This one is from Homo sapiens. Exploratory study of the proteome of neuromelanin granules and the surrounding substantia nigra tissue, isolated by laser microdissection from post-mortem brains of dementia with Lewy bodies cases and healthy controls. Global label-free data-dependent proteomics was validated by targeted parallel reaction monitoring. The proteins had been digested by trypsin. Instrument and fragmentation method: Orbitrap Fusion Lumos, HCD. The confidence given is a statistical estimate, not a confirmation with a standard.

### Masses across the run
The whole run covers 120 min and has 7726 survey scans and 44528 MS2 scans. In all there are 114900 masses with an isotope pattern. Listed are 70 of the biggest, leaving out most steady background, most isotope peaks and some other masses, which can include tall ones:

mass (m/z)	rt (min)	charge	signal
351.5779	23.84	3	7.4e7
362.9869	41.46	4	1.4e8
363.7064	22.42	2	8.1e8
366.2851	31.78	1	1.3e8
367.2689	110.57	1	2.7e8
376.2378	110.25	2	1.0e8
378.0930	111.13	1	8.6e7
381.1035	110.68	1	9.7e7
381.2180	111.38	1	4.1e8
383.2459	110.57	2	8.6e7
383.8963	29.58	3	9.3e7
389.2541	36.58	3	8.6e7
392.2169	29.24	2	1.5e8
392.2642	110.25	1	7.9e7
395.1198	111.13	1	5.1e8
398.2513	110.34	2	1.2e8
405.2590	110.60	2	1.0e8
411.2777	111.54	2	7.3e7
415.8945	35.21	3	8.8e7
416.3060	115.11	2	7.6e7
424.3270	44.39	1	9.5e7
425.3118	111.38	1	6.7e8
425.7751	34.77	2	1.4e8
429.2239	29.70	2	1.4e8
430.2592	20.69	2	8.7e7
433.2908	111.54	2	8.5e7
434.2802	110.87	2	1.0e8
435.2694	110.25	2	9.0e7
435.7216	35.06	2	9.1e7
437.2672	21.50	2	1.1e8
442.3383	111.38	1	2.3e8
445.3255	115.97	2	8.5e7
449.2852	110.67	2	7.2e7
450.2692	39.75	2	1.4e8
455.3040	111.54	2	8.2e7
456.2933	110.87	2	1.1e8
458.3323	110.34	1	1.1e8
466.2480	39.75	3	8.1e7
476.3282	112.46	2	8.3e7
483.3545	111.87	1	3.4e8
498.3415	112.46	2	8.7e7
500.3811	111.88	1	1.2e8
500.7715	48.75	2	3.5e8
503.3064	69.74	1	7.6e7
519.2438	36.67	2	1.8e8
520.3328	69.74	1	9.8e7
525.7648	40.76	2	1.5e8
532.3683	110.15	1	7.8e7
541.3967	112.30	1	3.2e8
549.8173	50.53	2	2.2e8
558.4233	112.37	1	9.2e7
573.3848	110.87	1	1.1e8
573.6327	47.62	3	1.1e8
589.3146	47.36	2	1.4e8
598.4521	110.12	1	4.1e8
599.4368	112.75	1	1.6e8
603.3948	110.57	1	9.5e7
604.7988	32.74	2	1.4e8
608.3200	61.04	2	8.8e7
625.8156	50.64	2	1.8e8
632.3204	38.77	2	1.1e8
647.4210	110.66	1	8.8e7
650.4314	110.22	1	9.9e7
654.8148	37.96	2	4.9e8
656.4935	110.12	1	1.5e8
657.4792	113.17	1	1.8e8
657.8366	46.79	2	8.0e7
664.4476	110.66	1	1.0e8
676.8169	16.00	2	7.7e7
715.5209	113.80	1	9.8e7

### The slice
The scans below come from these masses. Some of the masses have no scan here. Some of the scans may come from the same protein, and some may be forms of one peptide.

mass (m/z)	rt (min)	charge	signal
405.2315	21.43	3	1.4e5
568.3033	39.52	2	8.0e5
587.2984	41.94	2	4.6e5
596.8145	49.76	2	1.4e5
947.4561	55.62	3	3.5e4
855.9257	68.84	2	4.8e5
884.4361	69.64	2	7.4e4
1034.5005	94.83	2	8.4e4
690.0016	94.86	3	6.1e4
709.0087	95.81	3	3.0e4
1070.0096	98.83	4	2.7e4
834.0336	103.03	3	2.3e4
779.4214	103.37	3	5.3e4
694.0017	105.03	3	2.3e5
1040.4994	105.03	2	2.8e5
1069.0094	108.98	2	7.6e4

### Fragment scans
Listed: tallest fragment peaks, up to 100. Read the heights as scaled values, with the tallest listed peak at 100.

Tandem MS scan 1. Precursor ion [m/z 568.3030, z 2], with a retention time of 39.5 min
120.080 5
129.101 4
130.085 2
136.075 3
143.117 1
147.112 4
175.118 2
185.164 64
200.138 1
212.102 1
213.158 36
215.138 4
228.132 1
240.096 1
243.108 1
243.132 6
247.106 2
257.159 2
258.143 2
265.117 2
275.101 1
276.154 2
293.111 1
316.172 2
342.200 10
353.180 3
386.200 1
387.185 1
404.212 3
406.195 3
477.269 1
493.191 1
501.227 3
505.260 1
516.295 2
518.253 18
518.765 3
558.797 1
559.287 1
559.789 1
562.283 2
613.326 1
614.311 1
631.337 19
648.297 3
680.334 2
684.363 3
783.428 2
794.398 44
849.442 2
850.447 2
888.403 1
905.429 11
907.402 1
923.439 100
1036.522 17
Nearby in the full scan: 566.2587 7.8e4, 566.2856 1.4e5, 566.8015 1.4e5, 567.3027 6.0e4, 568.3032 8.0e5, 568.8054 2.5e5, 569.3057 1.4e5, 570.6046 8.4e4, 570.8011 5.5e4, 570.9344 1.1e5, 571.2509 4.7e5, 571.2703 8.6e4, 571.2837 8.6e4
Assignment: VLEYLNQEK
Match confidence: 0.99
Ion assignments: {"129.101": "y1-H2O", "130.085": "y1-NH3", "136.075": "immonium Y", "147.112": "y1", "185.164": "a2", "200.138": "int. LN-CO", "213.158": "b2", "215.138": "int. LE-CO", "228.132": "int. LN", "243.108": "int. NQ", "243.132": "int. LE", "258.143": "y2-H2O", "265.117": "int. EY-CO", "275.101": "int. EY-H2O", "276.154": "y2", "293.111": "int. EY", "316.172": "y5²⁺", "342.200": "b3", "386.200": "y3-H2O", "387.185": "y3-NH3", "404.212": "y3", "406.195": "int. LEY", "477.269": "a4", "501.227": "y4-NH3", "505.260": "b4", "518.253": "y4", "518.765": "y8²⁺", "559.789": "precursor-NH3²⁺", "613.326": "y5-H2O", "614.311": "y5-NH3", "631.337": "y5", "794.398": "y6", "905.429": "y7-H2O", "923.439": "y7", "1036.522": "y8"}

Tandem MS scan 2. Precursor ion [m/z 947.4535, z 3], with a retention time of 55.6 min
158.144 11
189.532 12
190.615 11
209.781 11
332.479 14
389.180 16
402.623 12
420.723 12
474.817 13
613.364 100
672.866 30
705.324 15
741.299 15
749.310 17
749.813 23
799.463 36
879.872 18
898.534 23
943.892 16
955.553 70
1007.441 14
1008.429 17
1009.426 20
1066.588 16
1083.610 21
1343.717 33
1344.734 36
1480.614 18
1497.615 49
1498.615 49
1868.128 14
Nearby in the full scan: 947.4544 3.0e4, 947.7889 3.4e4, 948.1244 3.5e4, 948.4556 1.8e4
Assignment: [Gln->pyro-Glu]-QQAHKEESSPDYNPYQGVSVPLQQK
Match confidence: 0.90
Ion assignments: {"389.180": "int. PYQ", "613.364": "y5", "705.324": "b6", "749.310": "b13²⁺", "749.813": "b13²⁺ M+1", "799.463": "y7", "898.534": "y8", "955.553": "y9", "1008.429": "b9", "1009.426": "b9 M+1", "1066.588": "y10-NH3", "1083.610": "y10", "1343.717": "y12", "1497.615": "b13", "1498.615": "b13 M+1"}

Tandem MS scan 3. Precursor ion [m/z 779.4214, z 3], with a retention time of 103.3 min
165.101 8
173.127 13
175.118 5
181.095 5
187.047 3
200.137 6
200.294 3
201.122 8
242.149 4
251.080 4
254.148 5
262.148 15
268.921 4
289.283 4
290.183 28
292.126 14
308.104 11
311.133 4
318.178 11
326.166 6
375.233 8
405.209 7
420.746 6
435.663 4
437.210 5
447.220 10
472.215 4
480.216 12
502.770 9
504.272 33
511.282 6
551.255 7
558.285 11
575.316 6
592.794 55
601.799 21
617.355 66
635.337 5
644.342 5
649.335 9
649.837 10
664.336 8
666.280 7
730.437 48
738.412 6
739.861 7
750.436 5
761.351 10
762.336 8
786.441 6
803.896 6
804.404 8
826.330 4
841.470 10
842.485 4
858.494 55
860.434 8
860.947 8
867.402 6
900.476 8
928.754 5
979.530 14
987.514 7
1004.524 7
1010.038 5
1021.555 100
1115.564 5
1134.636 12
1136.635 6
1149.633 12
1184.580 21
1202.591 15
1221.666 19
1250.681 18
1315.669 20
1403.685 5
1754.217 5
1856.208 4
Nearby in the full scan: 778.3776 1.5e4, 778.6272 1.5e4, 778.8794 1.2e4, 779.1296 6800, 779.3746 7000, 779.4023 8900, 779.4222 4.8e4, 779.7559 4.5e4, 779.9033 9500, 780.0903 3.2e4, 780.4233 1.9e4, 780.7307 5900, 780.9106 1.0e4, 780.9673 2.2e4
Assignment: unknown

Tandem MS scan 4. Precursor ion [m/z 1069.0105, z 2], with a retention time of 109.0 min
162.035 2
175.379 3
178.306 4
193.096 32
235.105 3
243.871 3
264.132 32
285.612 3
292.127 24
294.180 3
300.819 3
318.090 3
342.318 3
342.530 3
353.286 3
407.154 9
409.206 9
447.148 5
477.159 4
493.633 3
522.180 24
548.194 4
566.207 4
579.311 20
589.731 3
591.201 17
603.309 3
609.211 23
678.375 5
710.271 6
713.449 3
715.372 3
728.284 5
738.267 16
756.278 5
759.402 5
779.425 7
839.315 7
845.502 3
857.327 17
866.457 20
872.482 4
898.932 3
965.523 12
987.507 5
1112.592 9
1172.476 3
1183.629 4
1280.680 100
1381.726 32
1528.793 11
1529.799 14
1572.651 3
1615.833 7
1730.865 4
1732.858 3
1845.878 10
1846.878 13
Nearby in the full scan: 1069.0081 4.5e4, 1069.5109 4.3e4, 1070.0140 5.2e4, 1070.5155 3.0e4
Assignment: [Carbamidomethyl]-YADDSFTPAFVSTVGIDFK
Match confidence: 0.70
Ion assignments: {"193.096": "a1", "235.105": "int. SF", "264.132": "a2", "292.127": "b2", "294.180": "y2", "318.090": "int. DDS", "407.154": "b3", "409.206": "y3", "522.180": "b4", "579.311": "y5", "591.201": "b5-H2O", "603.309": "int. PAFVST", "609.211": "b5", "678.375": "y6", "728.284": "a6", "738.267": "b6-H2O", "756.278": "b6", "779.425": "y7", "839.315": "b7-H2O", "857.327": "b7", "866.457": "y8", "965.523": "y9", "1112.592": "y10", "1172.476": "b10", "1183.629": "y11", "1280.680": "y12", "1381.726": "y13", "1528.793": "y14", "1529.799": "y14 M+1", "1615.833": "y15", "1730.865": "y16", "1845.878": "y17", "1846.878": "y17 M+1"}

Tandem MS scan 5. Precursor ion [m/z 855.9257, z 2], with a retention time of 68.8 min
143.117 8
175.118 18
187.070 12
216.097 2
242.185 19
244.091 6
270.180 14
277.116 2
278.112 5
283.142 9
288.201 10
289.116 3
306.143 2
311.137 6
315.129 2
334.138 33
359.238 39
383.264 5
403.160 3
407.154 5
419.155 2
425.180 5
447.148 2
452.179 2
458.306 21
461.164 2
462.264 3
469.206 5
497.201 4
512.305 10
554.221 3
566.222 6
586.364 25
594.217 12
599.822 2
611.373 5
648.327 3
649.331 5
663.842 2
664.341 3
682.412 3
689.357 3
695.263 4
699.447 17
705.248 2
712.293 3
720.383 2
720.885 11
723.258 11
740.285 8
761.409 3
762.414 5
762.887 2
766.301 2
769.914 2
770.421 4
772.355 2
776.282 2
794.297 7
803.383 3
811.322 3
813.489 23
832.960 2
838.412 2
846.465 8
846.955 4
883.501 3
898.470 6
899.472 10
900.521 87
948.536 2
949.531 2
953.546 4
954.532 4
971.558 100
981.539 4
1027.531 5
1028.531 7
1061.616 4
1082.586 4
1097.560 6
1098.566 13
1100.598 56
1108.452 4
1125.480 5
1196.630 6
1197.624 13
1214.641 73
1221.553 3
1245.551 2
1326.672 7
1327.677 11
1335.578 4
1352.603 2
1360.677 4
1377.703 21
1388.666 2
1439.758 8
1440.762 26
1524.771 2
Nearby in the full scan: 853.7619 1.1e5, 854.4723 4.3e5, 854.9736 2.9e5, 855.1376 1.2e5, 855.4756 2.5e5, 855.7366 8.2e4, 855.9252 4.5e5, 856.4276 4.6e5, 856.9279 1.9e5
Assignment: GEFYNEASNLQVAIR
Match confidence: 0.99
Ion assignments: {"175.118": "y1", "187.070": "b2", "216.097": "int. NE-CO", "244.091": "int. NE", "277.116": "int. EF", "278.112": "int. YN", "283.142": "int. FY-CO", "288.201": "y2", "306.143": "a3", "311.137": "int. FY", "315.129": "int. NEA", "334.138": "b3", "359.238": "y3", "407.154": "int. YNE", "425.180": "int. FYN", "458.306": "y4", "469.206": "a4", "497.201": "b4", "554.221": "int. EFYN", "586.364": "y5", "594.217": "b5-NH3", "689.357": "y12²⁺", "699.447": "y6", "712.293": "a6", "723.258": "b6-NH3", "740.285": "b6", "762.887": "y13²⁺", "794.297": "b7-NH3", "811.322": "b7", "813.489": "y7", "883.501": "y8-NH3", "900.521": "y8", "953.546": "y9-H2O", "954.532": "y9-NH3", "971.558": "y9", "1082.586": "y10-H2O", "1100.598": "y10", "1108.452": "b10-NH3", "1125.480": "b10", "1196.630": "y11-H2O", "1197.624": "y11-NH3", "1214.641": "y11", "1335.578": "b12-NH3", "1352.603": "b12", "1360.677": "y12-NH3", "1377.703": "y12", "1524.771": "y13"}

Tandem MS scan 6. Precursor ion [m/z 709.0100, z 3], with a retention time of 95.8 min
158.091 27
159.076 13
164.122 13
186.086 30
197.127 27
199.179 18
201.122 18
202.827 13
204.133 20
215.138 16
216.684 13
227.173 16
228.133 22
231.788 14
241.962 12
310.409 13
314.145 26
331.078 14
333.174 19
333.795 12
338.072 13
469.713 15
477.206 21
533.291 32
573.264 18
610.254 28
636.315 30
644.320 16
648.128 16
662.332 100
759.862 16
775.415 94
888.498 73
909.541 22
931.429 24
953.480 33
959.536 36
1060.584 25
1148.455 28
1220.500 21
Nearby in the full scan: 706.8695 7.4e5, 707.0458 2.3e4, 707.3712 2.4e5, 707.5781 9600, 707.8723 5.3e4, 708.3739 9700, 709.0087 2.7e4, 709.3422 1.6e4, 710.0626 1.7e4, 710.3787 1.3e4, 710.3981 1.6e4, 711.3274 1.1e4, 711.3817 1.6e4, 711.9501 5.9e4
Assignment: [Carbamidomethyl]-GAGAYIC[Carbamidomethyl]GEETALIESIEGK
Match confidence: 0.65
Ion assignments: {"158.091": "a2", "186.086": "b2", "199.179": "int. LI-CO", "201.122": "int. SI", "204.133": "y2", "227.173": "int. LI", "314.145": "b4", "333.174": "y3", "477.206": "b5", "533.291": "y5", "644.320": "y6-H2O", "662.332": "y6", "775.415": "y7", "888.498": "y8", "959.536": "y9", "1060.584": "y10", "1148.455": "b11-H2O"}

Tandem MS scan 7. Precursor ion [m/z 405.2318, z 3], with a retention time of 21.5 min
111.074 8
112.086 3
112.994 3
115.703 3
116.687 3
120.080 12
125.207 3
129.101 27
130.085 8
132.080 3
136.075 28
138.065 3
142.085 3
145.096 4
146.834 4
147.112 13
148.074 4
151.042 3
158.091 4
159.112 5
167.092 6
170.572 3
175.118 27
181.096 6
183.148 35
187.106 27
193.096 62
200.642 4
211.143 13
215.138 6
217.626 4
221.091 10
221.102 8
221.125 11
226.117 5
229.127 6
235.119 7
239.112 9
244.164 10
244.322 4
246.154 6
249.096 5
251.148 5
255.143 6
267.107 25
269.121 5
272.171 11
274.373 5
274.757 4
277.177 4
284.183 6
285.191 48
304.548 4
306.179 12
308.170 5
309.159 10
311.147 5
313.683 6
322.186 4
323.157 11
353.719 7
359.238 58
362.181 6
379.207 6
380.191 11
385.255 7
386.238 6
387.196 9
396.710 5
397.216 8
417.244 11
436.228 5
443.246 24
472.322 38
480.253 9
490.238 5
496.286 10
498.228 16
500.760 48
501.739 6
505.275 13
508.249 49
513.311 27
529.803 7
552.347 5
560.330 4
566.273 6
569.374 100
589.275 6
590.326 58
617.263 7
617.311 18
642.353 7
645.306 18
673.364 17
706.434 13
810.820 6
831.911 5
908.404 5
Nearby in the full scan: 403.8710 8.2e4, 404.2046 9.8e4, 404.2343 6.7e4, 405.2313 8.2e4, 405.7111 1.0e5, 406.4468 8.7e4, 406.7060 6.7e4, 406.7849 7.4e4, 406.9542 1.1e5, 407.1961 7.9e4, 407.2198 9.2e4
Assignment: HELQHPIIAR
Match confidence: 0.99
Ion assignments: {"112.086": "immonium R-NH3", "158.091": "y1-NH3", "175.118": "y1", "229.127": "y2-NH3", "239.112": "a2", "246.154": "y2", "249.096": "b2-H2O", "267.107": "b2", "285.191": "y5²⁺", "323.157": "b5²⁺", "353.719": "y6²⁺", "359.238": "y3", "362.181": "b3-H2O", "379.207": "int. LQH", "380.191": "b3", "472.322": "y4", "480.253": "a4", "490.238": "b4-H2O", "508.249": "b4", "529.803": "y9-H2O²⁺", "552.347": "y5-NH3", "569.374": "y5", "617.311": "a5", "645.306": "b5", "706.434": "y6"}

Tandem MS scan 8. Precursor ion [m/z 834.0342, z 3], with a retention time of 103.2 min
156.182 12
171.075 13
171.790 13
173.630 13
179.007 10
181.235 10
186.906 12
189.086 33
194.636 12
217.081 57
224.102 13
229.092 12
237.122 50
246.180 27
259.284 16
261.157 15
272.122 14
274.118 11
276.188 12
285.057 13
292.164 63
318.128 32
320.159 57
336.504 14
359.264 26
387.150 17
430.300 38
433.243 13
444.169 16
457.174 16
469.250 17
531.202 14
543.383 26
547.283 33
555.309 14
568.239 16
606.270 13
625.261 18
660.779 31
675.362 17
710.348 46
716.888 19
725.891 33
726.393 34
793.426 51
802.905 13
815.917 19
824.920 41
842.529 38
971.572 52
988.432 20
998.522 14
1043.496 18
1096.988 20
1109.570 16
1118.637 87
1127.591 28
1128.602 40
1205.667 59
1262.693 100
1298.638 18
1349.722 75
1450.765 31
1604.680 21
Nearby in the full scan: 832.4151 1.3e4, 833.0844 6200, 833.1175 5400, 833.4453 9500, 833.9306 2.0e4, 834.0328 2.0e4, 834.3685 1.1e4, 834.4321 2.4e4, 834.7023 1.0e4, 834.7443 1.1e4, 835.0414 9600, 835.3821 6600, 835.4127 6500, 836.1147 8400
Assignment: [Carbamidomethyl]-VYINYYDM[Oxidation]NAANVGWNNSTFA
Match confidence: 0.40
Ion assignments: {"237.122": "y2", "292.164": "a2", "320.159": "b2", "433.243": "b3", "547.283": "b4", "710.348": "b5", "988.432": "b7", "1604.680": "b13"}

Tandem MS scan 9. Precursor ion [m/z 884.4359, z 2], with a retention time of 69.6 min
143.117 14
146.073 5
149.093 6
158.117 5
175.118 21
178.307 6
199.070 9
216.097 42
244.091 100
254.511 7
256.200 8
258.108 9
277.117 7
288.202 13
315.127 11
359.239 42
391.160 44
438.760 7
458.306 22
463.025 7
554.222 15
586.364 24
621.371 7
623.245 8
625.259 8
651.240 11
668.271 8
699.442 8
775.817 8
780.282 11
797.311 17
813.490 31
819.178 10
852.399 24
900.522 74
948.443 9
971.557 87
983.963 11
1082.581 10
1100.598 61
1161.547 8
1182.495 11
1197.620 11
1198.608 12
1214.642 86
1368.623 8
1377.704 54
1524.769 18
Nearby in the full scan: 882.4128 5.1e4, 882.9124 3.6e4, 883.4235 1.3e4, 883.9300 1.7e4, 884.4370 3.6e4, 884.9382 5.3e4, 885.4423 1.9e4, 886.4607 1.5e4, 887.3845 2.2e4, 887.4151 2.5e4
Compared with scan 5, the neutral mass is about 57.02 Da heavier. Recurring here: that scan's y6, y7, y8, y9, y10, y11, y12 and y13. Moved by the same mass: scan 5's b2 to 244.091, b3 to 391.160, b4 to 554.222, b6 to 797.311, b10 to 1182.495.
Assignment: [Carbamidomethyl]-GEFYNEASNLQVAIR
Match confidence: 0.70
Close rivals: GE[Carbamidomethyl]FYNEASNLQVAIR, probability 0.05
Ion assignments, taking the likeliest candidate: {"175.118": "y1", "216.097": "a2", "244.091": "b2", "277.117": "int. EF", "288.202": "y2", "315.127": "int. NEA", "359.239": "y3", "391.160": "b3", "458.306": "y4", "554.222": "b4", "586.364": "y5", "651.240": "b5-NH3", "699.442": "y6", "780.282": "b6-NH3", "797.311": "b6", "813.490": "y7", "900.522": "y8", "971.557": "y9", "1082.581": "y10-H2O", "1100.598": "y10", "1182.495": "b10", "1197.620": "y11-NH3", "1214.642": "y11", "1377.704": "y12", "1524.769": "y13"}

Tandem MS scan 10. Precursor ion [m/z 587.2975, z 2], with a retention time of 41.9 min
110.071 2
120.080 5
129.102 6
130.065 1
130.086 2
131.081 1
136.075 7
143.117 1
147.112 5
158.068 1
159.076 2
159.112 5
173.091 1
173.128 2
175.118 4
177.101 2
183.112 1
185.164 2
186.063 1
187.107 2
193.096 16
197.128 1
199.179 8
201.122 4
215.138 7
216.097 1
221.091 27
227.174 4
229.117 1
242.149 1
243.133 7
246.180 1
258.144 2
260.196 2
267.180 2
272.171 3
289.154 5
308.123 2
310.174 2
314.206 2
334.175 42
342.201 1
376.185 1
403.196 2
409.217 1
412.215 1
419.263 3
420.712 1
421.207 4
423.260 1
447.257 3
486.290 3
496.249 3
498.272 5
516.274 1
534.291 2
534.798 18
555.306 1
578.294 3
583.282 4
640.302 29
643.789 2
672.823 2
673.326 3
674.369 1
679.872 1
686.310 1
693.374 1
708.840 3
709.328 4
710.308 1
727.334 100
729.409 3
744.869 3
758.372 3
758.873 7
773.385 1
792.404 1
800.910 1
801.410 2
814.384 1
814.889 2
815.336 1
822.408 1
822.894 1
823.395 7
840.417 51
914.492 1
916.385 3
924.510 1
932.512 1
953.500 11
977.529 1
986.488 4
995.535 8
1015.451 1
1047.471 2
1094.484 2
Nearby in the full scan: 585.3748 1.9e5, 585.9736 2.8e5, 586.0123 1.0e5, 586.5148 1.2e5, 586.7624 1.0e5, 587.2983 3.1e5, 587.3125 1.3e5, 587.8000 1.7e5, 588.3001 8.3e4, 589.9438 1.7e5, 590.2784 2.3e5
Assignment: GYLISGSSYAR
Match confidence: 0.99
Ion assignments: {"136.075": "immonium Y", "173.128": "int. IS-CO", "175.118": "y1", "183.112": "int. IS-H2O", "193.096": "a2", "199.179": "int. LI-CO", "201.122": "int. IS", "221.091": "b2", "227.174": "int. LI", "258.144": "int. ISG", "314.206": "int. LIS", "334.175": "b3", "409.217": "y3", "419.263": "a4", "420.712": "y8²⁺", "447.257": "b4", "496.249": "y4", "516.274": "b5-H2O", "534.291": "b5", "578.294": "precursor-H2O²⁺", "583.282": "y5", "640.302": "y6", "709.328": "y7-H2O", "710.308": "y7-NH3", "727.334": "y7", "822.408": "y8-H2O", "823.395": "y8-NH3", "840.417": "y8", "953.500": "y9"}

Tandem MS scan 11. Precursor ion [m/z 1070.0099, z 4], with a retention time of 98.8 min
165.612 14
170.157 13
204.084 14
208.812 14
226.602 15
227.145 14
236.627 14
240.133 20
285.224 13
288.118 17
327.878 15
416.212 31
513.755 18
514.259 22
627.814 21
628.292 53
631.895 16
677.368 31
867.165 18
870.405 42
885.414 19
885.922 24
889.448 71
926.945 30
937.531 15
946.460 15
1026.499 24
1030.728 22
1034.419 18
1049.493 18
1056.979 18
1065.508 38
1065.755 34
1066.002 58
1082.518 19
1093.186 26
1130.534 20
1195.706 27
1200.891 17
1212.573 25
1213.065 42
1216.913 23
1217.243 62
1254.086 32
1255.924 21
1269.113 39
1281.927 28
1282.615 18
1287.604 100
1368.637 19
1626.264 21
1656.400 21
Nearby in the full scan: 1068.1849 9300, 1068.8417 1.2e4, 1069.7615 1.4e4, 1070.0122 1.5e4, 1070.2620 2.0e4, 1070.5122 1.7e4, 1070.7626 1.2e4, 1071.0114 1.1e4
Assignment: TGEKPN[Deamidated]GSVEPERELDLPVDLDDISEADLDHPDLFQNR isolated at M+1
Match confidence: 0.90
Ion assignments: {"288.118": "b3", "416.212": "b4", "513.755": "y8²⁺", "514.259": "int. RELD", "627.814": "y10²⁺", "628.292": "b6", "677.368": "y5", "870.405": "b16²⁺", "885.414": "y15²⁺", "885.922": "y15²⁺ M+1", "889.448": "y7", "926.945": "b17²⁺", "1026.499": "y8", "1056.979": "y18²⁺", "1065.508": "precursor-NH3⁴⁺", "1065.755": "precursor-NH3⁴⁺ M+1", "1066.002": "precursor-NH3⁴⁺ M+2", "1082.518": "b20²⁺", "1130.534": "b21-NH3²⁺", "1212.573": "y21²⁺", "1213.065": "y21²⁺ M+1", "1216.913": "y32³⁺", "1217.243": "y32³⁺ M+1", "1254.086": "b23²⁺", "1269.113": "y22²⁺", "1287.604": "y34³⁺"}

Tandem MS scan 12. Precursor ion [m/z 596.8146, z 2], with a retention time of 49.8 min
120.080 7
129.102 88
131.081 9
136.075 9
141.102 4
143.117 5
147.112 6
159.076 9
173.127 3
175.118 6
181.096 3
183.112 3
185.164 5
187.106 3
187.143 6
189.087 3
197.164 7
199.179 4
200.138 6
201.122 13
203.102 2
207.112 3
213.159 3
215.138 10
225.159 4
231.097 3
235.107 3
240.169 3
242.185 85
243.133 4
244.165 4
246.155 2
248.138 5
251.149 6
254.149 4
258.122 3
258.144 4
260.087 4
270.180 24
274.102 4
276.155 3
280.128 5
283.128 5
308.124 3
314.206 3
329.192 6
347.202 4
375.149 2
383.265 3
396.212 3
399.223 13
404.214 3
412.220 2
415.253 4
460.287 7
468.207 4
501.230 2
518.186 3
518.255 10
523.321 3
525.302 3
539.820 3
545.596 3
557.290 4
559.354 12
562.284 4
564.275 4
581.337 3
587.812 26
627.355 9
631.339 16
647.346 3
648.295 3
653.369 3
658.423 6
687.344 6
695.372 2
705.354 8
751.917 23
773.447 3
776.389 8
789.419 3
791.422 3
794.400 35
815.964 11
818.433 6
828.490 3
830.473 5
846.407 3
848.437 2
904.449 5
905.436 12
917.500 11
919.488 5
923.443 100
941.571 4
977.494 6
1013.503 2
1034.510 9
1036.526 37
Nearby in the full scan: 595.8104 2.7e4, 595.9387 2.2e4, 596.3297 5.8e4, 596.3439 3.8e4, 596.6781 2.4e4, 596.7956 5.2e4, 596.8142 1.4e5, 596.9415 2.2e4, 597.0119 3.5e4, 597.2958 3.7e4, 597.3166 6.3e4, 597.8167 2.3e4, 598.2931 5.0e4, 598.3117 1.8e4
Compared with scan 1, the neutral mass is about 57.02 Da heavier. Recurring here: that scan's y1, y2, y3, y4, y5, y6, y7 and y8. Shifted by that mass: scan 1's b2 to 270.180, b3 to 399.223, b4 to 562.284.
Assignment: [Carbamidomethyl]-VLEYLNQEK
Match confidence: 0.85
Ion assignments: {"129.102": "a1", "136.075": "immonium Y", "147.112": "y1", "215.138": "int. LE-CO", "242.185": "a2", "243.133": "int. LE", "258.144": "y2-H2O", "270.180": "b2", "276.155": "y2", "399.223": "b3", "404.214": "y3", "501.230": "y4-NH3", "518.255": "y4", "562.284": "b4", "587.812": "precursor-H2O²⁺", "631.339": "y5", "776.389": "y6-H2O", "794.400": "y6", "905.436": "y7-H2O", "923.443": "y7", "1036.526": "y8"}

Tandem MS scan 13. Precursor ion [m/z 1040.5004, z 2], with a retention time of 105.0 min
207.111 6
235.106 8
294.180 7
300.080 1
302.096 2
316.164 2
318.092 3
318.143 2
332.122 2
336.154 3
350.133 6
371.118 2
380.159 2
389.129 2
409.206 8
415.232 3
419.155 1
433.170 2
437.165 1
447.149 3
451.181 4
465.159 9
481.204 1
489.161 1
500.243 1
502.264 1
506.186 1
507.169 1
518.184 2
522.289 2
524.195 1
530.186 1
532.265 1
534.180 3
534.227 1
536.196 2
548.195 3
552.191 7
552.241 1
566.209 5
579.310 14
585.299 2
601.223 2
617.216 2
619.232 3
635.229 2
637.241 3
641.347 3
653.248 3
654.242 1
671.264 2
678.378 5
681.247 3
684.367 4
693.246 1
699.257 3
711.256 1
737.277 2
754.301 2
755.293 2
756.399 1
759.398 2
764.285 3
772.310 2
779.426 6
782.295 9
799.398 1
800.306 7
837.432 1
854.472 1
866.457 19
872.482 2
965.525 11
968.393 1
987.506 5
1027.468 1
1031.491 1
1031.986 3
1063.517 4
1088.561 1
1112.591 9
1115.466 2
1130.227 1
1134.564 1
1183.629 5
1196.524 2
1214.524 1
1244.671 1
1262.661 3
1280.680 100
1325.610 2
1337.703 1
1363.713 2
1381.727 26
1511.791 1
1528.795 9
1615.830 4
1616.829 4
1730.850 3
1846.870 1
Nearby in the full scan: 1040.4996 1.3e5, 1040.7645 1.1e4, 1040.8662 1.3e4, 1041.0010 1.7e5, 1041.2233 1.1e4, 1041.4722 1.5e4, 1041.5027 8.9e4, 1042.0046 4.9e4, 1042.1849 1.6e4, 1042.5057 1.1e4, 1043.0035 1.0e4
Assignment: YADDSFTPAFVSTVGIDFK
Match confidence: 0.99
Ion assignments: {"207.111": "a2", "235.106": "b2", "294.180": "y2", "300.080": "int. DDS-H2O", "302.096": "int. ADD", "316.164": "int. PAF", "318.092": "int. DDS", "318.143": "int. SFT-H2O", "332.122": "b3-H2O", "336.154": "int. SFT", "350.133": "b3", "389.129": "int. ADDS", "409.206": "y3", "415.232": "int. PAFV", "437.165": "a4", "447.149": "b4-H2O", "451.181": "int. DSFT", "465.159": "b4", "502.264": "int. PAFVS", "522.289": "y4", "524.195": "a5", "534.180": "b5-H2O", "552.191": "b5", "579.310": "y5", "671.264": "a6", "678.378": "y6", "681.247": "b6-H2O", "699.257": "b6", "772.310": "a7", "779.426": "y7", "782.295": "b7-H2O", "800.306": "b7", "866.457": "y8", "965.525": "y9", "968.393": "b9", "1031.491": "precursor-H2O²⁺", "1031.986": "precursor-NH3²⁺", "1112.591": "y10", "1115.466": "b10", "1183.629": "y11", "1196.524": "b11-H2O", "1214.524": "b11", "1262.661": "y12-H2O", "1280.680": "y12", "1363.713": "y13-H2O", "1381.727": "y13", "1528.795": "y14", "1615.830": "y15", "1616.829": "y15 M+1", "1730.850": "y16"}

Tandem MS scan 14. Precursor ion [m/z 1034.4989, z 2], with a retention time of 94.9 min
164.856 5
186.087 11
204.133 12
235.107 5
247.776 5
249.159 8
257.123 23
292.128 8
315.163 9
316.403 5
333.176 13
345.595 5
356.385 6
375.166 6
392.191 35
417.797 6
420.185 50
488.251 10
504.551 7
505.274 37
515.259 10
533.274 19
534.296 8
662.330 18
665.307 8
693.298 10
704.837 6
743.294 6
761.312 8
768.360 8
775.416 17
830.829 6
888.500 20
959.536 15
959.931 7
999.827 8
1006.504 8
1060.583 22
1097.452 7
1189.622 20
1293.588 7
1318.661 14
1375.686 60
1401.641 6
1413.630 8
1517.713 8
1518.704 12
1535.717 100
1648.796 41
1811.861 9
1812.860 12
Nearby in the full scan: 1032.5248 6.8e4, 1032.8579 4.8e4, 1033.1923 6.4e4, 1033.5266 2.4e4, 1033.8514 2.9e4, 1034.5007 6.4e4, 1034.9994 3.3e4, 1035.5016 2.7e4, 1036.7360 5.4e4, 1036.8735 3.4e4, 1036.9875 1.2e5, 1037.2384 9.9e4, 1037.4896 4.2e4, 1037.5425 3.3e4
Assignment: GAGAYIC[Carbamidomethyl]GEETALIESIEGK
Match confidence: 0.99
Ion assignments: {"186.087": "b3", "204.133": "y2", "235.107": "int. AY", "257.123": "b4", "292.128": "int. GAY", "315.163": "y3-H2O", "333.176": "y3", "392.191": "a5", "420.185": "b5", "505.274": "a6", "515.259": "b6-H2O", "533.274": "b6", "662.330": "y6", "665.307": "a7", "693.298": "b7", "768.360": "y14²⁺", "775.416": "y7", "888.500": "y8", "959.536": "y9", "1060.583": "y10", "1189.622": "y11", "1318.661": "y12", "1375.686": "y13", "1518.704": "y14-NH3", "1648.796": "y15", "1811.861": "y16", "1812.860": "y16 M+1"}

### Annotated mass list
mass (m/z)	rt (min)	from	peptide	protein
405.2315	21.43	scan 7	HELQHPIIAR	CNTNAP2
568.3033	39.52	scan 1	VLEYLNQEK	SCG2
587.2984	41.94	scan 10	GYLISGSSYAR	CAND1
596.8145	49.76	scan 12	[Carbamidomethyl]-VLEYLNQEK	SCG2
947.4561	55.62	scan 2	[Gln->pyro-Glu]-QQAHKEESSPDYNPYQGVSVPLQQK	SCG2
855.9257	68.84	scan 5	GEFYNEASNLQVAIR	NDUFV1
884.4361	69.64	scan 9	[Carbamidomethyl]-GEFYNEASNLQVAIR (uncertain)	NDUFV1, if the peptide is right
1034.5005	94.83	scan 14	GAGAYIC[Carbamidomethyl]GEETALIESIEGK	NDUFV1
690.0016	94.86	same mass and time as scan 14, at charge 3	GAGAYIC[Carbamidomethyl]GEETALIESIEGK	NDUFV1
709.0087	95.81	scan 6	[Carbamidomethyl]-GAGAYIC[Carbamidomethyl]GEETALIESIEGK (uncertain)	NDUFV1, if the peptide is right
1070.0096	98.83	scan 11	TGEKPN[Deamidated]GSVEPERELDLPVDLDDISEADLDHPDLFQNR isolated at M+1	SCG2
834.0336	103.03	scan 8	[Carbamidomethyl]-VYINYYDM[Oxidation]NAANVGWNNSTFA (only a guess)	MIF, if the peptide is right
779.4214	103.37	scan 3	unknown	-
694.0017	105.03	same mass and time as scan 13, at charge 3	YADDSFTPAFVSTVGIDFK	RAB3A (or a close relative)
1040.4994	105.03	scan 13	YADDSFTPAFVSTVGIDFK	RAB3A (or a close relative)
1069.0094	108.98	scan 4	[Carbamidomethyl]-YADDSFTPAFVSTVGIDFK (uncertain)	RAB3A (or a close relative), if the peptide is right

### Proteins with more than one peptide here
- Scans 1, 2, 11 and 12: 3 peptides of Secretogranin-2 (SCG2, P13521). These scans cover residues 67-91, 371-408 and 593-601 of its 617 residues.
- Scans 5 and 14: 2 peptides of NADH dehydrogenase [ubiquinone] flavoprotein 1, mitochondrial (NDUFV1, P49821). These scans cover residues 160-174 and 200-219 of its 464 residues. Scans 6 and 9 may belong here too.